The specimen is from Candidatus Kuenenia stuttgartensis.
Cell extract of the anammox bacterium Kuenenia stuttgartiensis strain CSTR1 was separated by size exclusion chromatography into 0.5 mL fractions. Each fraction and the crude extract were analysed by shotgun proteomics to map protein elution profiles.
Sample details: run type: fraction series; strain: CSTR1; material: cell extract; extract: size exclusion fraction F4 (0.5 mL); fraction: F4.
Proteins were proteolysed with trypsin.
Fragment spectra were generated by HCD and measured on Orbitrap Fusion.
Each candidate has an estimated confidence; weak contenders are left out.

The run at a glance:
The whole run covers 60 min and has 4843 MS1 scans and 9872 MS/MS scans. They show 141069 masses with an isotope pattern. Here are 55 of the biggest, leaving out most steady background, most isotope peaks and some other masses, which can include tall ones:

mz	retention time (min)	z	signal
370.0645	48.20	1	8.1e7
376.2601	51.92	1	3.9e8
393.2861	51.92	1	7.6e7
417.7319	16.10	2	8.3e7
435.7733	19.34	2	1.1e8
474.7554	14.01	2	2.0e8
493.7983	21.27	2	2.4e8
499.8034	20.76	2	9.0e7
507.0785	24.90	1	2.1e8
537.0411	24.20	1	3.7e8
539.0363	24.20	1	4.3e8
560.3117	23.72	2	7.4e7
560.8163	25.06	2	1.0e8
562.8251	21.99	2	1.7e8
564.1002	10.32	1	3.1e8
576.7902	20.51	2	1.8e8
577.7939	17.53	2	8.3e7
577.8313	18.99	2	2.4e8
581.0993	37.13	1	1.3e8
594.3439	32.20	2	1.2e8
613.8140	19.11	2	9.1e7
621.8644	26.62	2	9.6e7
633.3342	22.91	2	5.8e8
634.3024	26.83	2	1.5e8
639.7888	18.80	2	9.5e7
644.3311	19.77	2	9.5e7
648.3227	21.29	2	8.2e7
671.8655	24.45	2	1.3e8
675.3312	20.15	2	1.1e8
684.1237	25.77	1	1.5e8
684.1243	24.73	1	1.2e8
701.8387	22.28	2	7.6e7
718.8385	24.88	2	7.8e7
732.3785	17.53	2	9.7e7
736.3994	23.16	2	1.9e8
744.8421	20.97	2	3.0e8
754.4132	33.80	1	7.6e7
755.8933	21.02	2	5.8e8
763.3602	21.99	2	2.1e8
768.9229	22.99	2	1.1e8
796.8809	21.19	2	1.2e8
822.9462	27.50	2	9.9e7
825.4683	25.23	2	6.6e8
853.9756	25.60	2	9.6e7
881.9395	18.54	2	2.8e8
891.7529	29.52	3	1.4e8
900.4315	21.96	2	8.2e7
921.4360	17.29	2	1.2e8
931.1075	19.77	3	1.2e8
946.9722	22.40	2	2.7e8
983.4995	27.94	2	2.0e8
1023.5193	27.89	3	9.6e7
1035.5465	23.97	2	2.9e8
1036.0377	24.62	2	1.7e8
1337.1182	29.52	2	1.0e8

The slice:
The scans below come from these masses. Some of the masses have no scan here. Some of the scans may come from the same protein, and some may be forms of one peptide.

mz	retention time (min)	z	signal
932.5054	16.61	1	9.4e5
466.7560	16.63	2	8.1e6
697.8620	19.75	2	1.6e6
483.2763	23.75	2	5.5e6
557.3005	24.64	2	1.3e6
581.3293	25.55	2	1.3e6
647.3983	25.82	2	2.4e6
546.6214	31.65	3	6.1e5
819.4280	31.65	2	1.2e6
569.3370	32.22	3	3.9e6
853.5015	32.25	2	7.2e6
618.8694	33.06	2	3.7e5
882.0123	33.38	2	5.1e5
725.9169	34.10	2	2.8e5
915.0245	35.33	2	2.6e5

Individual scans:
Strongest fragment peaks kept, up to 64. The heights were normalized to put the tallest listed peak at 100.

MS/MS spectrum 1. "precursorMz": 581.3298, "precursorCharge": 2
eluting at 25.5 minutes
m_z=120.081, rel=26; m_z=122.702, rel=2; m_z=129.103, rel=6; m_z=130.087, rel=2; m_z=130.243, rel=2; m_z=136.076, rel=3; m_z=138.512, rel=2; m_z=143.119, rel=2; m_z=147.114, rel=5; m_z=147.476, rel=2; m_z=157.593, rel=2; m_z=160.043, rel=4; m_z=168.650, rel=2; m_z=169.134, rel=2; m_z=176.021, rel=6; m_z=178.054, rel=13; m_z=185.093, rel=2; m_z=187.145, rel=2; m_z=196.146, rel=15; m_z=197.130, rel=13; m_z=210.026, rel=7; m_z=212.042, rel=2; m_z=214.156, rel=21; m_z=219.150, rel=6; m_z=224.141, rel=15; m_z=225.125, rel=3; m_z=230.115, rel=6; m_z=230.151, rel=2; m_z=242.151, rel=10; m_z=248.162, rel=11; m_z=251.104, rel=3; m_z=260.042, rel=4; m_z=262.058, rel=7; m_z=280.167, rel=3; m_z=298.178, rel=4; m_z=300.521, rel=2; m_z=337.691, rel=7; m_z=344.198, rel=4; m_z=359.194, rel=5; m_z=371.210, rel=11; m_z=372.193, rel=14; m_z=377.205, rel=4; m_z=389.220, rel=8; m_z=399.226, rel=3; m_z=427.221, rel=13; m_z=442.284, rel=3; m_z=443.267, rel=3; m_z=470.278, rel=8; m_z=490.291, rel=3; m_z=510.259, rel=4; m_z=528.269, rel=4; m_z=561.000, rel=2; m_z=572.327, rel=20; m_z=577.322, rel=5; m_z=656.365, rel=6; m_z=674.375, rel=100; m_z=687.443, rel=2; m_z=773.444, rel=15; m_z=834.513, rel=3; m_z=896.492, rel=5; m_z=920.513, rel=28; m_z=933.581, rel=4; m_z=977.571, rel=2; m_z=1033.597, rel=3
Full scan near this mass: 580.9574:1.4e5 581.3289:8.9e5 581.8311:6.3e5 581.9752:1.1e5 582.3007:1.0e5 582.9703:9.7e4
Proposed sequence: QLFVPSLETK, near certain
From: Alpha-D-GlcNAc alpha-1,2-L-rhamnosyltransferase (KsCSTR_34990, A0A6G7GTG7, Kuenenia stuttgartiensis)
Fragment assignments: 147.11 is y1; 248.16 is y2; 377.21 is y3; 490.29 is y4; 577.32 is y5; 674.38 is y6; 337.69 is y6++; 773.44 is y7; 920.51 is y8; 1033.60 is y9; 242.15 is b2; 389.22 is b3; 129.10 is y1-H2O; 130.09 is y1-NH3; 230.15 is y2-H2O; 359.19 is y3-H2O; 656.37 is y6-H2O; 224.14 is b2-H2O; 225.13 is b2-NH3; 371.21 is b3-H2O; 372.19 is b3-NH3; 470.28 is b4-H2O; 896.49 is b8-H2O; 214.16 is a2; 572.33 is precursor-H2O++; 169.13 is VP-CO internal; 185.09 is PS internal; 197.13 is VP internal; 280.17 is PSL-H2O internal; 298.18 is PSL internal; 344.20 is FVP internal; 427.22 is PSLE internal; 528.27 is PSLET internal; 120.08 is Imm-F

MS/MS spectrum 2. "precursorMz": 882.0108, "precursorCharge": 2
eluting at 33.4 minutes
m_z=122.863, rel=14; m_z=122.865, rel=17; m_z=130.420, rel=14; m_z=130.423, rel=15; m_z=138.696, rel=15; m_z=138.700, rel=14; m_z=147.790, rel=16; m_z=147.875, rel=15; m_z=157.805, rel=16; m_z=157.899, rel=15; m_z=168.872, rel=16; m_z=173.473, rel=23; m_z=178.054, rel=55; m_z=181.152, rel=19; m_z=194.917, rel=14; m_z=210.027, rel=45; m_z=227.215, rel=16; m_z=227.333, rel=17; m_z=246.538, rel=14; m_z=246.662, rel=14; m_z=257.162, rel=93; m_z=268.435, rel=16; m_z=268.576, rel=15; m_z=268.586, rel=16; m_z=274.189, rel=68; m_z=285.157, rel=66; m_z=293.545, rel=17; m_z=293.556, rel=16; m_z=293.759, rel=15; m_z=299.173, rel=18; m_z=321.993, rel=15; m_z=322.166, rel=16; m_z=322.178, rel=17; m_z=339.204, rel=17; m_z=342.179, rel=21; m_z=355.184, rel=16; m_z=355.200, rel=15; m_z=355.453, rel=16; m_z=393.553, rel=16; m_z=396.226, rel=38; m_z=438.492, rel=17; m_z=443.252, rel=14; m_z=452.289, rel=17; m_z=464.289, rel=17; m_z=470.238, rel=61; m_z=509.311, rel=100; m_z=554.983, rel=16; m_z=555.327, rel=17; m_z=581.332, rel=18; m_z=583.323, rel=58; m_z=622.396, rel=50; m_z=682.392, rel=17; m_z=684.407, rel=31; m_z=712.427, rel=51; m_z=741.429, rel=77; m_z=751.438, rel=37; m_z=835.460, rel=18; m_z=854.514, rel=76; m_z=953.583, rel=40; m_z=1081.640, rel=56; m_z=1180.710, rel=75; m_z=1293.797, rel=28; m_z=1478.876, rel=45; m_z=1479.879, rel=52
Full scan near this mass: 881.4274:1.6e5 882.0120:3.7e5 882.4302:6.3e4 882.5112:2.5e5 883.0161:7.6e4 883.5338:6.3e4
Proposed sequence: [Carbamidomethyl]-NIGQIVQVIGPVVDVR, likely
From: ATP synthase subunit beta (atpD, Q1Q3H0, Kuenenia stuttgartiensis), if the peptide is right
Fragment assignments: 274.19 is y2; 684.41 is y6; 741.43 is y7; 854.51 is y8; 953.58 is y9; 1081.64 is y10; 1180.71 is y11; 1293.80 is y12; 1478.88 is y14; 285.16 is b2; 342.18 is b3; 470.24 is b4; 583.32 is b5; 682.39 is b6; 257.16 is a2; 555.33 is a5; 299.17 is IGQ internal; 1479.88 is y14 isotope

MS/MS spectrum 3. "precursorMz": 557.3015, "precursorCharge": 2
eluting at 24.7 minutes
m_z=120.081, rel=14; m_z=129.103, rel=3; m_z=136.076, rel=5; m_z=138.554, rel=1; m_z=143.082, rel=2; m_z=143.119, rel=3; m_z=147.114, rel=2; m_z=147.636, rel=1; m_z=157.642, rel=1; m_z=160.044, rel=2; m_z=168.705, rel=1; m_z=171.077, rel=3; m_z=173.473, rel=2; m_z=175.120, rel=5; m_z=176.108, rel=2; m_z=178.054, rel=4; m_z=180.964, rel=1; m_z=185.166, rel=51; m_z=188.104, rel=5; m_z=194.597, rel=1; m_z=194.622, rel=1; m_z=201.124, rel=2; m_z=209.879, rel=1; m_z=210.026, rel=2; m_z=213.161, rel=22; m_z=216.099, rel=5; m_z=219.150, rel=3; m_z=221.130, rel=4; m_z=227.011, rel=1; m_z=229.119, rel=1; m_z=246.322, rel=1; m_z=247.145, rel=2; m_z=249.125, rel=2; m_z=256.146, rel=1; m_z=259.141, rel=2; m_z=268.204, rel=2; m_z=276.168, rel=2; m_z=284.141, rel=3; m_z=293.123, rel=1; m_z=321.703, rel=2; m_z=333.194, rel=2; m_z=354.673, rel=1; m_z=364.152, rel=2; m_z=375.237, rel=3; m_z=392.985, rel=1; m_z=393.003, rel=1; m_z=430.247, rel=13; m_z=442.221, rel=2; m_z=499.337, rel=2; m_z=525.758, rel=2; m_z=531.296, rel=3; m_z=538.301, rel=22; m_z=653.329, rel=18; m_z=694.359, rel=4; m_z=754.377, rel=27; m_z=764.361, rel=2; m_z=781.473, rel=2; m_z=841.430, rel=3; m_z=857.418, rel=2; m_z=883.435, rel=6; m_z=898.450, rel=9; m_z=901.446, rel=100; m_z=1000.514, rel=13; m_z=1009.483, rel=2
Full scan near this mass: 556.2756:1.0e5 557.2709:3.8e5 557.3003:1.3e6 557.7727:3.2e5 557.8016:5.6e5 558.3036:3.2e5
Proposed sequence: IVFTDYVTR, near certain
From: Alpha-D-GlcNAc alpha-1,2-L-rhamnosyltransferase (KsCSTR_34990, A0A6G7GTG7, Kuenenia stuttgartiensis)
Fragment assignments: 175.12 is y1; 276.17 is y2; 375.24 is y3; 538.30 is y4; 653.33 is y5; 754.38 is y6; 901.45 is y7; 1000.51 is y8; 213.16 is b2; 259.14 is y2-NH3; 883.44 is y7-H2O; 442.22 is y7-H2O++; 185.17 is a2; 201.12 is VT internal; 219.15 is VF-CO internal; 221.13 is FT-CO internal; 247.15 is VF internal; 249.13 is FT internal; 364.15 is FTD internal; 120.08 is Imm-F; 136.08 is Imm-Y

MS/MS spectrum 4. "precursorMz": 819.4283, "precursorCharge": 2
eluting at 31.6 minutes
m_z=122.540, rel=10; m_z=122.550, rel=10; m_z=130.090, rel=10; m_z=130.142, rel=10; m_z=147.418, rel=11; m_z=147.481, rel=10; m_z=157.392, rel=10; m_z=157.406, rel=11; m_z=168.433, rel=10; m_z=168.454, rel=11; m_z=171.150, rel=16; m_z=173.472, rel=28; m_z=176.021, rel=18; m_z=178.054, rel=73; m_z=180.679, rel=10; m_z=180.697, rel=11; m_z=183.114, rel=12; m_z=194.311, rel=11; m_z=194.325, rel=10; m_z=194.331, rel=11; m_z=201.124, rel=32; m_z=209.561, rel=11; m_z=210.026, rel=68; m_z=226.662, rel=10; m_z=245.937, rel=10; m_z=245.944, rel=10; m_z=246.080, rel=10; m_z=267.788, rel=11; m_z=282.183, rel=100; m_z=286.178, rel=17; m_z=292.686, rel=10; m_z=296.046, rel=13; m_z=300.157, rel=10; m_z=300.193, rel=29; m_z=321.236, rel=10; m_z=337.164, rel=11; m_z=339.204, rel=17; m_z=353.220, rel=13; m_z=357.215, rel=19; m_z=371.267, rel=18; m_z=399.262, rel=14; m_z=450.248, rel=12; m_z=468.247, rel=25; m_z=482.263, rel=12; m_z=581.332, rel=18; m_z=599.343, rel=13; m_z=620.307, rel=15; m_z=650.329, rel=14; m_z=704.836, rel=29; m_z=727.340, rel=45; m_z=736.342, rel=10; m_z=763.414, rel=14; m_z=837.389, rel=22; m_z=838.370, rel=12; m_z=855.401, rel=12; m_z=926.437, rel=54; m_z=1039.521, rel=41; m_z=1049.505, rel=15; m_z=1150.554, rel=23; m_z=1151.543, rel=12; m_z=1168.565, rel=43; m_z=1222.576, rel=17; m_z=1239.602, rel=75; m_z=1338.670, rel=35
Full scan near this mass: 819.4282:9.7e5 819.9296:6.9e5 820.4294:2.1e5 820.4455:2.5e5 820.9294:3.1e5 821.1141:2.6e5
Proposed sequence: ISVVAEIAQHLGNDTA, near certain
From: ATP synthase subunit beta (atpD, Q1Q3H0, Kuenenia stuttgartiensis)
Fragment assignments: 727.34 is y7; 855.40 is y8; 926.44 is y9; 1039.52 is y10; 1168.57 is y11; 1239.60 is y12; 620.31 is y12++; 1338.67 is y13; 201.12 is b2; 300.19 is b3; 399.26 is b4; 599.34 is b6; 581.33 is b11++; 837.39 is y8-H2O; 838.37 is y8-NH3; 1150.55 is y11-H2O; 1151.54 is y11-NH3; 1222.58 is y12-NH3; 183.11 is b2-H2O; 282.18 is b3-H2O; 371.27 is a4; 286.18 is SVV internal; 300.16 is VAE internal; 337.16 is AQH internal; 357.22 is SVVA internal; 450.25 is IAQH internal

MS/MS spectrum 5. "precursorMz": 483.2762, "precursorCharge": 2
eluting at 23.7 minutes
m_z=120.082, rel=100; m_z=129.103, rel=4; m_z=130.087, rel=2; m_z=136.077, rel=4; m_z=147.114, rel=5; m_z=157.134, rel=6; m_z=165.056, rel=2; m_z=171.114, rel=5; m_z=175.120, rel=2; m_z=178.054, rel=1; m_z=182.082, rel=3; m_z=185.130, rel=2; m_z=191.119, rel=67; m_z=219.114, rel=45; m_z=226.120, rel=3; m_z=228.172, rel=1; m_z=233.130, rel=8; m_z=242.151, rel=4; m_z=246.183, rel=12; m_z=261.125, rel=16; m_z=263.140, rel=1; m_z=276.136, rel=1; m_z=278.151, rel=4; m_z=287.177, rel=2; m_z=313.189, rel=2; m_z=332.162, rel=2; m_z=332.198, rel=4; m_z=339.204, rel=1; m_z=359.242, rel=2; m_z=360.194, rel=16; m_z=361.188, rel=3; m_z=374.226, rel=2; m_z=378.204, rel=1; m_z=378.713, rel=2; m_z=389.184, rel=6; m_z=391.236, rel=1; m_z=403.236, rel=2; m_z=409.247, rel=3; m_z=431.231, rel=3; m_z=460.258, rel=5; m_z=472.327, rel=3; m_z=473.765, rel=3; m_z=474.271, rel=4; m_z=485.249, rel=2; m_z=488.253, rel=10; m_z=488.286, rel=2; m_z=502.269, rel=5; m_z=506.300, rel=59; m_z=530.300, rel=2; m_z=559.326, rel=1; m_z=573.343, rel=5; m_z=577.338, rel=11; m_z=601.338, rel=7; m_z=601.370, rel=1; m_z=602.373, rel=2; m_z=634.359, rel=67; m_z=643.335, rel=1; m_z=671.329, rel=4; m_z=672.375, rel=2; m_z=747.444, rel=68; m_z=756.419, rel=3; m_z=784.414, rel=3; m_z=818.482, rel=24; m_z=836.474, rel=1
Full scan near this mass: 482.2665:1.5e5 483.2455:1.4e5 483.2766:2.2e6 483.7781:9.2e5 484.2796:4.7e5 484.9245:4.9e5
Proposed sequence: none found

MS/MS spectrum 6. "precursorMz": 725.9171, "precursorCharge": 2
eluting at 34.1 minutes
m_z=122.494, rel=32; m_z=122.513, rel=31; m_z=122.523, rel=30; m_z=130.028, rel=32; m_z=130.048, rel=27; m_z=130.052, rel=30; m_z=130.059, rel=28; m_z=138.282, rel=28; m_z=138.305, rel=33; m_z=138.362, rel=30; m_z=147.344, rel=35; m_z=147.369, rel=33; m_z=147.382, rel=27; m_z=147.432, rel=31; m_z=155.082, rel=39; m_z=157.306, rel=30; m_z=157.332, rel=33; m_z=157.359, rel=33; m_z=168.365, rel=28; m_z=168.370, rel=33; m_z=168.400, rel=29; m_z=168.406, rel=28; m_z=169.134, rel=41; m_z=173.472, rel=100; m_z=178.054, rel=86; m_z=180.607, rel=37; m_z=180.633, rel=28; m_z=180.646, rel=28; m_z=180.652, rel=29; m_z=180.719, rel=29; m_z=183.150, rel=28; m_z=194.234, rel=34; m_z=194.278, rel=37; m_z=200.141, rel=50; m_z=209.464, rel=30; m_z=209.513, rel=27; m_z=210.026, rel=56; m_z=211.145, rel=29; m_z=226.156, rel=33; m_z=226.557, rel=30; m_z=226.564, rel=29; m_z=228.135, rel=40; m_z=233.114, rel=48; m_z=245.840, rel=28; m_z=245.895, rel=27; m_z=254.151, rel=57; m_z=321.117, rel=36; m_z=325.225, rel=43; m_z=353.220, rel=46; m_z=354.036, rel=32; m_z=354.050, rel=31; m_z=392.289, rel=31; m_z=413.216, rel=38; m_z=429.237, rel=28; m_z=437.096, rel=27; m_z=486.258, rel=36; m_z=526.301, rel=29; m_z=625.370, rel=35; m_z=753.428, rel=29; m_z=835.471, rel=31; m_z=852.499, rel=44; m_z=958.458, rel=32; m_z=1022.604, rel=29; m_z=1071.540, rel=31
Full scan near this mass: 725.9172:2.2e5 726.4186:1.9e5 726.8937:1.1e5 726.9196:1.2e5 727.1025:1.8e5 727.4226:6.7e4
Proposed sequence: NIGQIVQVIGPVVD, near certain
From: ATP synthase subunit beta (atpD, Q1Q3H0, Kuenenia stuttgartiensis)
Fragment assignments: 233.11 is y2; 429.24 is y4; 486.26 is y5; 228.14 is b2; 413.22 is b4; 526.30 is b5; 625.37 is b6; 753.43 is b7; 852.50 is b8; 1022.60 is b10; 835.47 is b8-NH3; 200.14 is a2

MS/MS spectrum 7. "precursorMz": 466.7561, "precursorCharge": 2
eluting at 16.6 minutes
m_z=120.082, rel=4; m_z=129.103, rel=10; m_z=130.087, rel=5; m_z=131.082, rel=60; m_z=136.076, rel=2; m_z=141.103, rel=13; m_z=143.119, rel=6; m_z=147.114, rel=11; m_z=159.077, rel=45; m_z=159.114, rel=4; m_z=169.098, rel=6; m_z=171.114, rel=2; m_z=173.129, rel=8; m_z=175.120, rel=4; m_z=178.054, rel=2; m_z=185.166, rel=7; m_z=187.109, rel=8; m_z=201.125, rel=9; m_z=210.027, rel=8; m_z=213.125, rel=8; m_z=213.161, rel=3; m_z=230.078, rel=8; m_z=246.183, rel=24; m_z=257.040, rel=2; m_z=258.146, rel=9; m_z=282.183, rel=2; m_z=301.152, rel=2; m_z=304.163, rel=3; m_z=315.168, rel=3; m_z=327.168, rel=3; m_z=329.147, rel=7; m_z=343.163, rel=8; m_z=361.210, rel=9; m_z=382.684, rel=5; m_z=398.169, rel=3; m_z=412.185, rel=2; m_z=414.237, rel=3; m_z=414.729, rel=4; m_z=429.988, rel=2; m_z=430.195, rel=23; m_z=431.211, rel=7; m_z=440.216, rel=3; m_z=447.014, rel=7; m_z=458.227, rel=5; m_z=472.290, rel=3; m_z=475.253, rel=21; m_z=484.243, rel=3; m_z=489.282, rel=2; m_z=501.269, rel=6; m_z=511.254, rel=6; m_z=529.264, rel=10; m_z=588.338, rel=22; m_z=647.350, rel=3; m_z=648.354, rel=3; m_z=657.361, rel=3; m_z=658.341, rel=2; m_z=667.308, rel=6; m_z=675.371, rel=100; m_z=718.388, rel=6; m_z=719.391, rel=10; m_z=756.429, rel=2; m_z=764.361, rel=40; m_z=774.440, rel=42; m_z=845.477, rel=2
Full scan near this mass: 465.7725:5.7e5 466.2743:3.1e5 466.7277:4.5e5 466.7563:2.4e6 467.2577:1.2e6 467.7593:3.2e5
Proposed sequence: SAVSINDVK, near certain
From: ATP synthase subunit beta (atpD, Q1Q3H0, Kuenenia stuttgartiensis)
Fragment assignments: 147.11 is y1; 246.18 is y2; 361.21 is y3; 475.25 is y4; 588.34 is y5; 675.37 is y6; 774.44 is y7; 845.48 is y8; 159.08 is b2; 258.15 is b3; 129.10 is y1-H2O; 130.09 is y1-NH3; 458.23 is y4-NH3; 657.36 is y6-H2O; 658.34 is y6-NH3; 756.43 is y7-H2O; 414.24 is y8-H2O++; 414.73 is y8-NH3++; 327.17 is b4-H2O; 131.08 is a2; 143.12 is AV-CO internal; 159.11 is VS-CO internal; 169.10 is VS-H2O internal; 171.11 is AV internal; 173.13 is SI-CO internal; 187.11 is VS internal; 201.13 is SI internal; 230.08 is ND internal; 315.17 is SIN internal; 329.15 is NDV internal; 343.16 is IND internal; 430.20 is SIND internal

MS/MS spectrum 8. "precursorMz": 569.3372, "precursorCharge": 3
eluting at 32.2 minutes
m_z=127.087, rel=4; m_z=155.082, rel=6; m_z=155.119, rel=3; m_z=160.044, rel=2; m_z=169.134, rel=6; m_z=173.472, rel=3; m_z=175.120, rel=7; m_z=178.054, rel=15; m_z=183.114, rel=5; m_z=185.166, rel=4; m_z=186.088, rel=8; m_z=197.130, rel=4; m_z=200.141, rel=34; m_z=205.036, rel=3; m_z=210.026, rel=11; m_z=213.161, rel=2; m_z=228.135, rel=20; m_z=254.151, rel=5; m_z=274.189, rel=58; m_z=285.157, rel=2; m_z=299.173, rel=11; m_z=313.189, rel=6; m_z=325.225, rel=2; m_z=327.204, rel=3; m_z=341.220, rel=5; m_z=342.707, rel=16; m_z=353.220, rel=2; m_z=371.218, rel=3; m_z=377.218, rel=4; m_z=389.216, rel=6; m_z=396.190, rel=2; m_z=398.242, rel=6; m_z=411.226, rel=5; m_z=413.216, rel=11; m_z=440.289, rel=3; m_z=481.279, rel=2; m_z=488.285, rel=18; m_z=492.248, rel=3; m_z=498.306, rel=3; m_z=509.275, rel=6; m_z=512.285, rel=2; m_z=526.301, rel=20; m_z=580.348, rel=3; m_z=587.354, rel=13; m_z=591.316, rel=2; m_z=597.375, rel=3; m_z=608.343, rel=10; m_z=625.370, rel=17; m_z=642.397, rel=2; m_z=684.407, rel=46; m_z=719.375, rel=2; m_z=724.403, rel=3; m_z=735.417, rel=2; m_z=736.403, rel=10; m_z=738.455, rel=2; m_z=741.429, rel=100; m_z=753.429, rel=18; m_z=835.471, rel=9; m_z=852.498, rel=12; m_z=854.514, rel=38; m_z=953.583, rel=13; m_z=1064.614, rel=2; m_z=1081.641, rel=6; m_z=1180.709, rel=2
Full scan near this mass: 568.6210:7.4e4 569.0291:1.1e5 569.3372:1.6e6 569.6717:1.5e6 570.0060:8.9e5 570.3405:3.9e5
Relative to scan 6, the neutral mass is about 255.17 Da heavier. Recurring here: that scan's b2, b4, b5, b6, b7 and b8. Shifted by that mass: that scan's y2 to 488.29 (y4 here), y4 to 684.41 (y6 here), y5 to 741.43 (y7 here).
Proposed sequence: NIGQIVQVIGPVVDVR, near certain
From: ATP synthase subunit beta (atpD, Q1Q3H0, Kuenenia stuttgartiensis)
Fragment assignments: 175.12 is y1; 274.19 is y2; 389.22 is y3; 488.29 is y4; 587.35 is y5; 684.41 is y6; 342.71 is y6++; 741.43 is y7; 371.22 is y7++; 854.51 is y8; 953.58 is y9; 1081.64 is y10; 1180.71 is y11; 228.14 is b2; 285.16 is b3; 413.22 is b4; 526.30 is b5; 625.37 is b6; 753.43 is b7; 852.50 is b8; 724.40 is y7-NH3; 1064.61 is y10-NH3; 396.19 is b4-NH3; 509.28 is b5-NH3; 608.34 is b6-NH3; 735.42 is b7-H2O; 736.40 is b7-NH3; 835.47 is b8-NH3; 200.14 is a2; 498.31 is a5; 597.38 is a6; 127.09 is GP-CO internal; 155.08 is GP internal; 169.13 is PV-CO internal; 185.17 is IV-CO internal; 186.09 is GQ internal; 197.13 is PV internal; 213.16 is IV internal; 254.15 is GPV internal; 299.17 is IGQ internal; 327.20 is VQV internal; 341.22 is QIV internal; 353.22 is GPVV internal; 398.24 is GQIV internal; 411.23 is PVVD internal; 440.29 is IVQV internal

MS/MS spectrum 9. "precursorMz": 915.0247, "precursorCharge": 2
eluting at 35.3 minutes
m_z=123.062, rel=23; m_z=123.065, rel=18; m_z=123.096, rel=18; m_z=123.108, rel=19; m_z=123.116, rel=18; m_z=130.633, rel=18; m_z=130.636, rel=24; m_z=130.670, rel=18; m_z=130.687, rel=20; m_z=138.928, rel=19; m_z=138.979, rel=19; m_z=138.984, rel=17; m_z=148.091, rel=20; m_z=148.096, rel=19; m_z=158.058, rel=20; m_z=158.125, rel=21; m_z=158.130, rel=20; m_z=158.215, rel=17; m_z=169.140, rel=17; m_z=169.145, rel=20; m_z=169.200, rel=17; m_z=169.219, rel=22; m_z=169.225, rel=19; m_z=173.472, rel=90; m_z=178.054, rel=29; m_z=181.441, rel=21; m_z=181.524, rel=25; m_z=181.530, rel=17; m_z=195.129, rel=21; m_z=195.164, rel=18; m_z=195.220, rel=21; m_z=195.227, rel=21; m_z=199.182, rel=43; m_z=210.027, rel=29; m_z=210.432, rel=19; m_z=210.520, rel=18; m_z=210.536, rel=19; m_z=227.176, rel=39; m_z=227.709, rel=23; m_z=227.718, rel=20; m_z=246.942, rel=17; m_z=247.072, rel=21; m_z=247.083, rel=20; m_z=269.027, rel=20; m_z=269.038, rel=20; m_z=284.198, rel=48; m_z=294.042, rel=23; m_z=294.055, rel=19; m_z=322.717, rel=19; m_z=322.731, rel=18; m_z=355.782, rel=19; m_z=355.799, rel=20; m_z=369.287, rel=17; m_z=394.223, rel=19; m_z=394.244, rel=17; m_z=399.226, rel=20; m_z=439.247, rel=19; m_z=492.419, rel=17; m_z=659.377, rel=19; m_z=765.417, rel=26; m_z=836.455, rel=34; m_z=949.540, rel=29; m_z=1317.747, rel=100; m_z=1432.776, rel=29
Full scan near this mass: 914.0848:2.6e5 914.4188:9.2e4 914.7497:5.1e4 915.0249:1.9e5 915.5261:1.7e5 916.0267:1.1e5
Proposed sequence: ILGIDPGTLIAGYGVIEK, very likely
From: Crossover junction endodeoxyribonuclease RuvC (ruvC, Q1PYN7, Kuenenia stuttgartiensis)
Fragment assignments: 765.42 is y7; 836.46 is y8; 949.54 is y9; 1317.75 is y13; 659.38 is y13++; 1432.78 is y14; 227.18 is b2; 284.20 is b3; 199.18 is a2; 399.23 is LGID internal

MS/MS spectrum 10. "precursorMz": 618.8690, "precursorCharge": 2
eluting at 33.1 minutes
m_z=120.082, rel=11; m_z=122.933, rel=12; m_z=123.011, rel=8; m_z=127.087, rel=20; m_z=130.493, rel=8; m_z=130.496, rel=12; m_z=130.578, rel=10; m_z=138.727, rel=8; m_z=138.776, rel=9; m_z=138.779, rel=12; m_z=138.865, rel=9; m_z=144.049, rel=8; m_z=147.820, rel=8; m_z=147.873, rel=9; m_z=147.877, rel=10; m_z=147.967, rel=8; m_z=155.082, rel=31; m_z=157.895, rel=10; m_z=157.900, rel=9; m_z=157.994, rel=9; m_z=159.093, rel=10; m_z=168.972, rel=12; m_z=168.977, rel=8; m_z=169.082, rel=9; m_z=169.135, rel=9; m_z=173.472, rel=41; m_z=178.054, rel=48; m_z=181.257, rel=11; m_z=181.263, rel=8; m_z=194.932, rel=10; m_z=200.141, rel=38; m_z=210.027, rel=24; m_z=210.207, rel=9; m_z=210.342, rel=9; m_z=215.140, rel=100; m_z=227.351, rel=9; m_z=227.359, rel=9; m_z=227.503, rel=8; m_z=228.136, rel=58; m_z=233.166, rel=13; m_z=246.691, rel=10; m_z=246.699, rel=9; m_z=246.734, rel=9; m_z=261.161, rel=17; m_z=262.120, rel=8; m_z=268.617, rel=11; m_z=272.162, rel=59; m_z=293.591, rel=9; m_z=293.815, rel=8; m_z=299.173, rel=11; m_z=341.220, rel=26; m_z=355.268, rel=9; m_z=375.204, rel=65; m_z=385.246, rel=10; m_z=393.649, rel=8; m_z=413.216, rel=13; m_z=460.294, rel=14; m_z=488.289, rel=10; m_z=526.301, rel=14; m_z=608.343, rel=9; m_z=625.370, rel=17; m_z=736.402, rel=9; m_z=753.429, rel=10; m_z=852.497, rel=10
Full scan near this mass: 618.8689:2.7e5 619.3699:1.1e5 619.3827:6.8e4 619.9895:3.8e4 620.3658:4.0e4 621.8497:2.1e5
Compared with scan 6, this peptide measures about 214.10 Da lighter. The peaks in common include that scan's b2, b4, b5, b6, b7 and b8. Moved by the same mass: that scan's y4 to 215.14 (y2 here), y5 to 272.16 (y3 here).
Proposed sequence: NIGQIVQVIGPV, near certain
From: ATP synthase subunit beta (atpD, Q1Q3H0, Kuenenia stuttgartiensis)
Fragment assignments: 215.14 is y2; 272.16 is y3; 385.25 is y4; 228.14 is b2; 413.22 is b4; 526.30 is b5; 625.37 is b6; 753.43 is b7; 852.50 is b8; 608.34 is b6-NH3; 736.40 is b7-NH3; 200.14 is a2; 299.17 is IGQ internal; 341.22 is QIV internal

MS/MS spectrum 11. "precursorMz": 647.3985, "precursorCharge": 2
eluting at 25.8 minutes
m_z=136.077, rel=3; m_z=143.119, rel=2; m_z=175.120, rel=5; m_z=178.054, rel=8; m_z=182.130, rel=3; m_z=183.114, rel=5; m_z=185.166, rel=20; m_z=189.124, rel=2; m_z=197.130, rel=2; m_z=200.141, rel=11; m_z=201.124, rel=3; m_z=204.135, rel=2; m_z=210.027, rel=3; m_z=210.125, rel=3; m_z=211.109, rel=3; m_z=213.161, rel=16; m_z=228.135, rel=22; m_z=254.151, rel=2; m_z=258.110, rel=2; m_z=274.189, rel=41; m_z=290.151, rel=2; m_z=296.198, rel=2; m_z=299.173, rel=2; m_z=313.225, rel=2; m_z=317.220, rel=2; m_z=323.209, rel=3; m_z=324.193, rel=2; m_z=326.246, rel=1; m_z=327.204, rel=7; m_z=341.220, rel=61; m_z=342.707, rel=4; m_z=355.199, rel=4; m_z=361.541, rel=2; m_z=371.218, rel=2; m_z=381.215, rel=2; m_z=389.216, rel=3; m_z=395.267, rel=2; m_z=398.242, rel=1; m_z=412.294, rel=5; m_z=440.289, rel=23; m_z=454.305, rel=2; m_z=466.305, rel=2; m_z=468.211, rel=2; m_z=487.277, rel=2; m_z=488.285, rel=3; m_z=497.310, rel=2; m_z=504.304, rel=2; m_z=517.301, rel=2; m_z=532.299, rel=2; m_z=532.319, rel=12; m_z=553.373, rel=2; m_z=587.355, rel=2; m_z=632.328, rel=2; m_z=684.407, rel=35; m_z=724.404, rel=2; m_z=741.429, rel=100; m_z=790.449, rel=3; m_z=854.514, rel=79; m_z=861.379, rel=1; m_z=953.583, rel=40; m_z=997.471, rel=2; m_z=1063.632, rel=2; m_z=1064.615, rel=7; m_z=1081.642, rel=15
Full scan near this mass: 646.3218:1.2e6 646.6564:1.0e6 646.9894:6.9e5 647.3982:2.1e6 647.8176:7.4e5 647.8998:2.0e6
Against scan 8, the neutral mass is about 412.21 Da lighter. Recurring here: that scan's y5, y6, y6++, y7, y7++, y8, y9 and y10. Shifted by that mass: that scan's b6 to 213.16 (b2 here), b7 to 341.22 (b3 here), b8 to 440.29 (b4 here).
Proposed sequence: IVQVIGPVVDVR, near certain
From: ATP synthase subunit beta (atpD, Q1Q3H0, Kuenenia stuttgartiensis)
Fragment assignments: 175.12 is y1; 274.19 is y2; 389.22 is y3; 488.29 is y4; 587.36 is y5; 684.41 is y6; 342.71 is y6++; 741.43 is y7; 371.22 is y7++; 854.51 is y8; 953.58 is y9; 1081.64 is y10; 213.16 is b2; 341.22 is b3; 440.29 is b4; 553.37 is b5; 724.40 is y7-NH3; 1063.63 is y10-H2O; 1064.62 is y10-NH3; 532.32 is y10-H2O++; 323.21 is b3-H2O; 324.19 is b3-NH3; 185.17 is a2; 313.23 is a3; 412.29 is a4; 197.13 is PV internal; 200.14 is VQ-CO internal; 228.14 is VQ internal; 254.15 is GPV internal; 296.20 is PVV internal; 327.20 is VQV internal; 398.24 is QVIG internal

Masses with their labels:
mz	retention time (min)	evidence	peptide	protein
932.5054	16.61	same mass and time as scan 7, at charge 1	SAVSINDVK	atpD
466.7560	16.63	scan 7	SAVSINDVK	atpD
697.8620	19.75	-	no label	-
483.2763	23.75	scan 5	no label	-
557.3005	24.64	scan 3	IVFTDYVTR	Alpha-D-GlcNAc alpha-1,2-L-rhamnosyltransferase (A0A6G7GTG7)
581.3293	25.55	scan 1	QLFVPSLETK	Alpha-D-GlcNAc alpha-1,2-L-rhamnosyltransferase (A0A6G7GTG7)
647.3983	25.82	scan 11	IVQVIGPVVDVR	atpD
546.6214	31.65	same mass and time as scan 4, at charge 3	ISVVAEIAQHLGNDTA	atpD
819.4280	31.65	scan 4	ISVVAEIAQHLGNDTA	atpD
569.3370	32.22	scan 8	NIGQIVQVIGPVVDVR	atpD
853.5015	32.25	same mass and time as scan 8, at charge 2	NIGQIVQVIGPVVDVR	atpD
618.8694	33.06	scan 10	NIGQIVQVIGPV	atpD
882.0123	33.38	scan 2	[Carbamidomethyl]-NIGQIVQVIGPVVDVR (uncertain)	atpD, if the peptide is right
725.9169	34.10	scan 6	NIGQIVQVIGPVVD	atpD
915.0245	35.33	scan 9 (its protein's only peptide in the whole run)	ILGIDPGTLIAGYGVIEK	ruvC (rests on one peptide)

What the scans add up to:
- Scans 1 and 3: 2 peptides of Alpha-D-GlcNAc alpha-1,2-L-rhamnosyltransferase (KsCSTR_34990, A0A6G7GTG7, Kuenenia stuttgartiensis). These scans cover residues 58-67 and 251-259 of its 372 residues.
- Scans 4, 6, 7, 8, 10 and 11: 6 peptides of ATP synthase subunit beta (atpD, Q1Q3H0, Kuenenia stuttgartiensis). These scans cover residues 8-23, 34-42 and 45-60 of its 471 residues. Scan 2 may belong here too.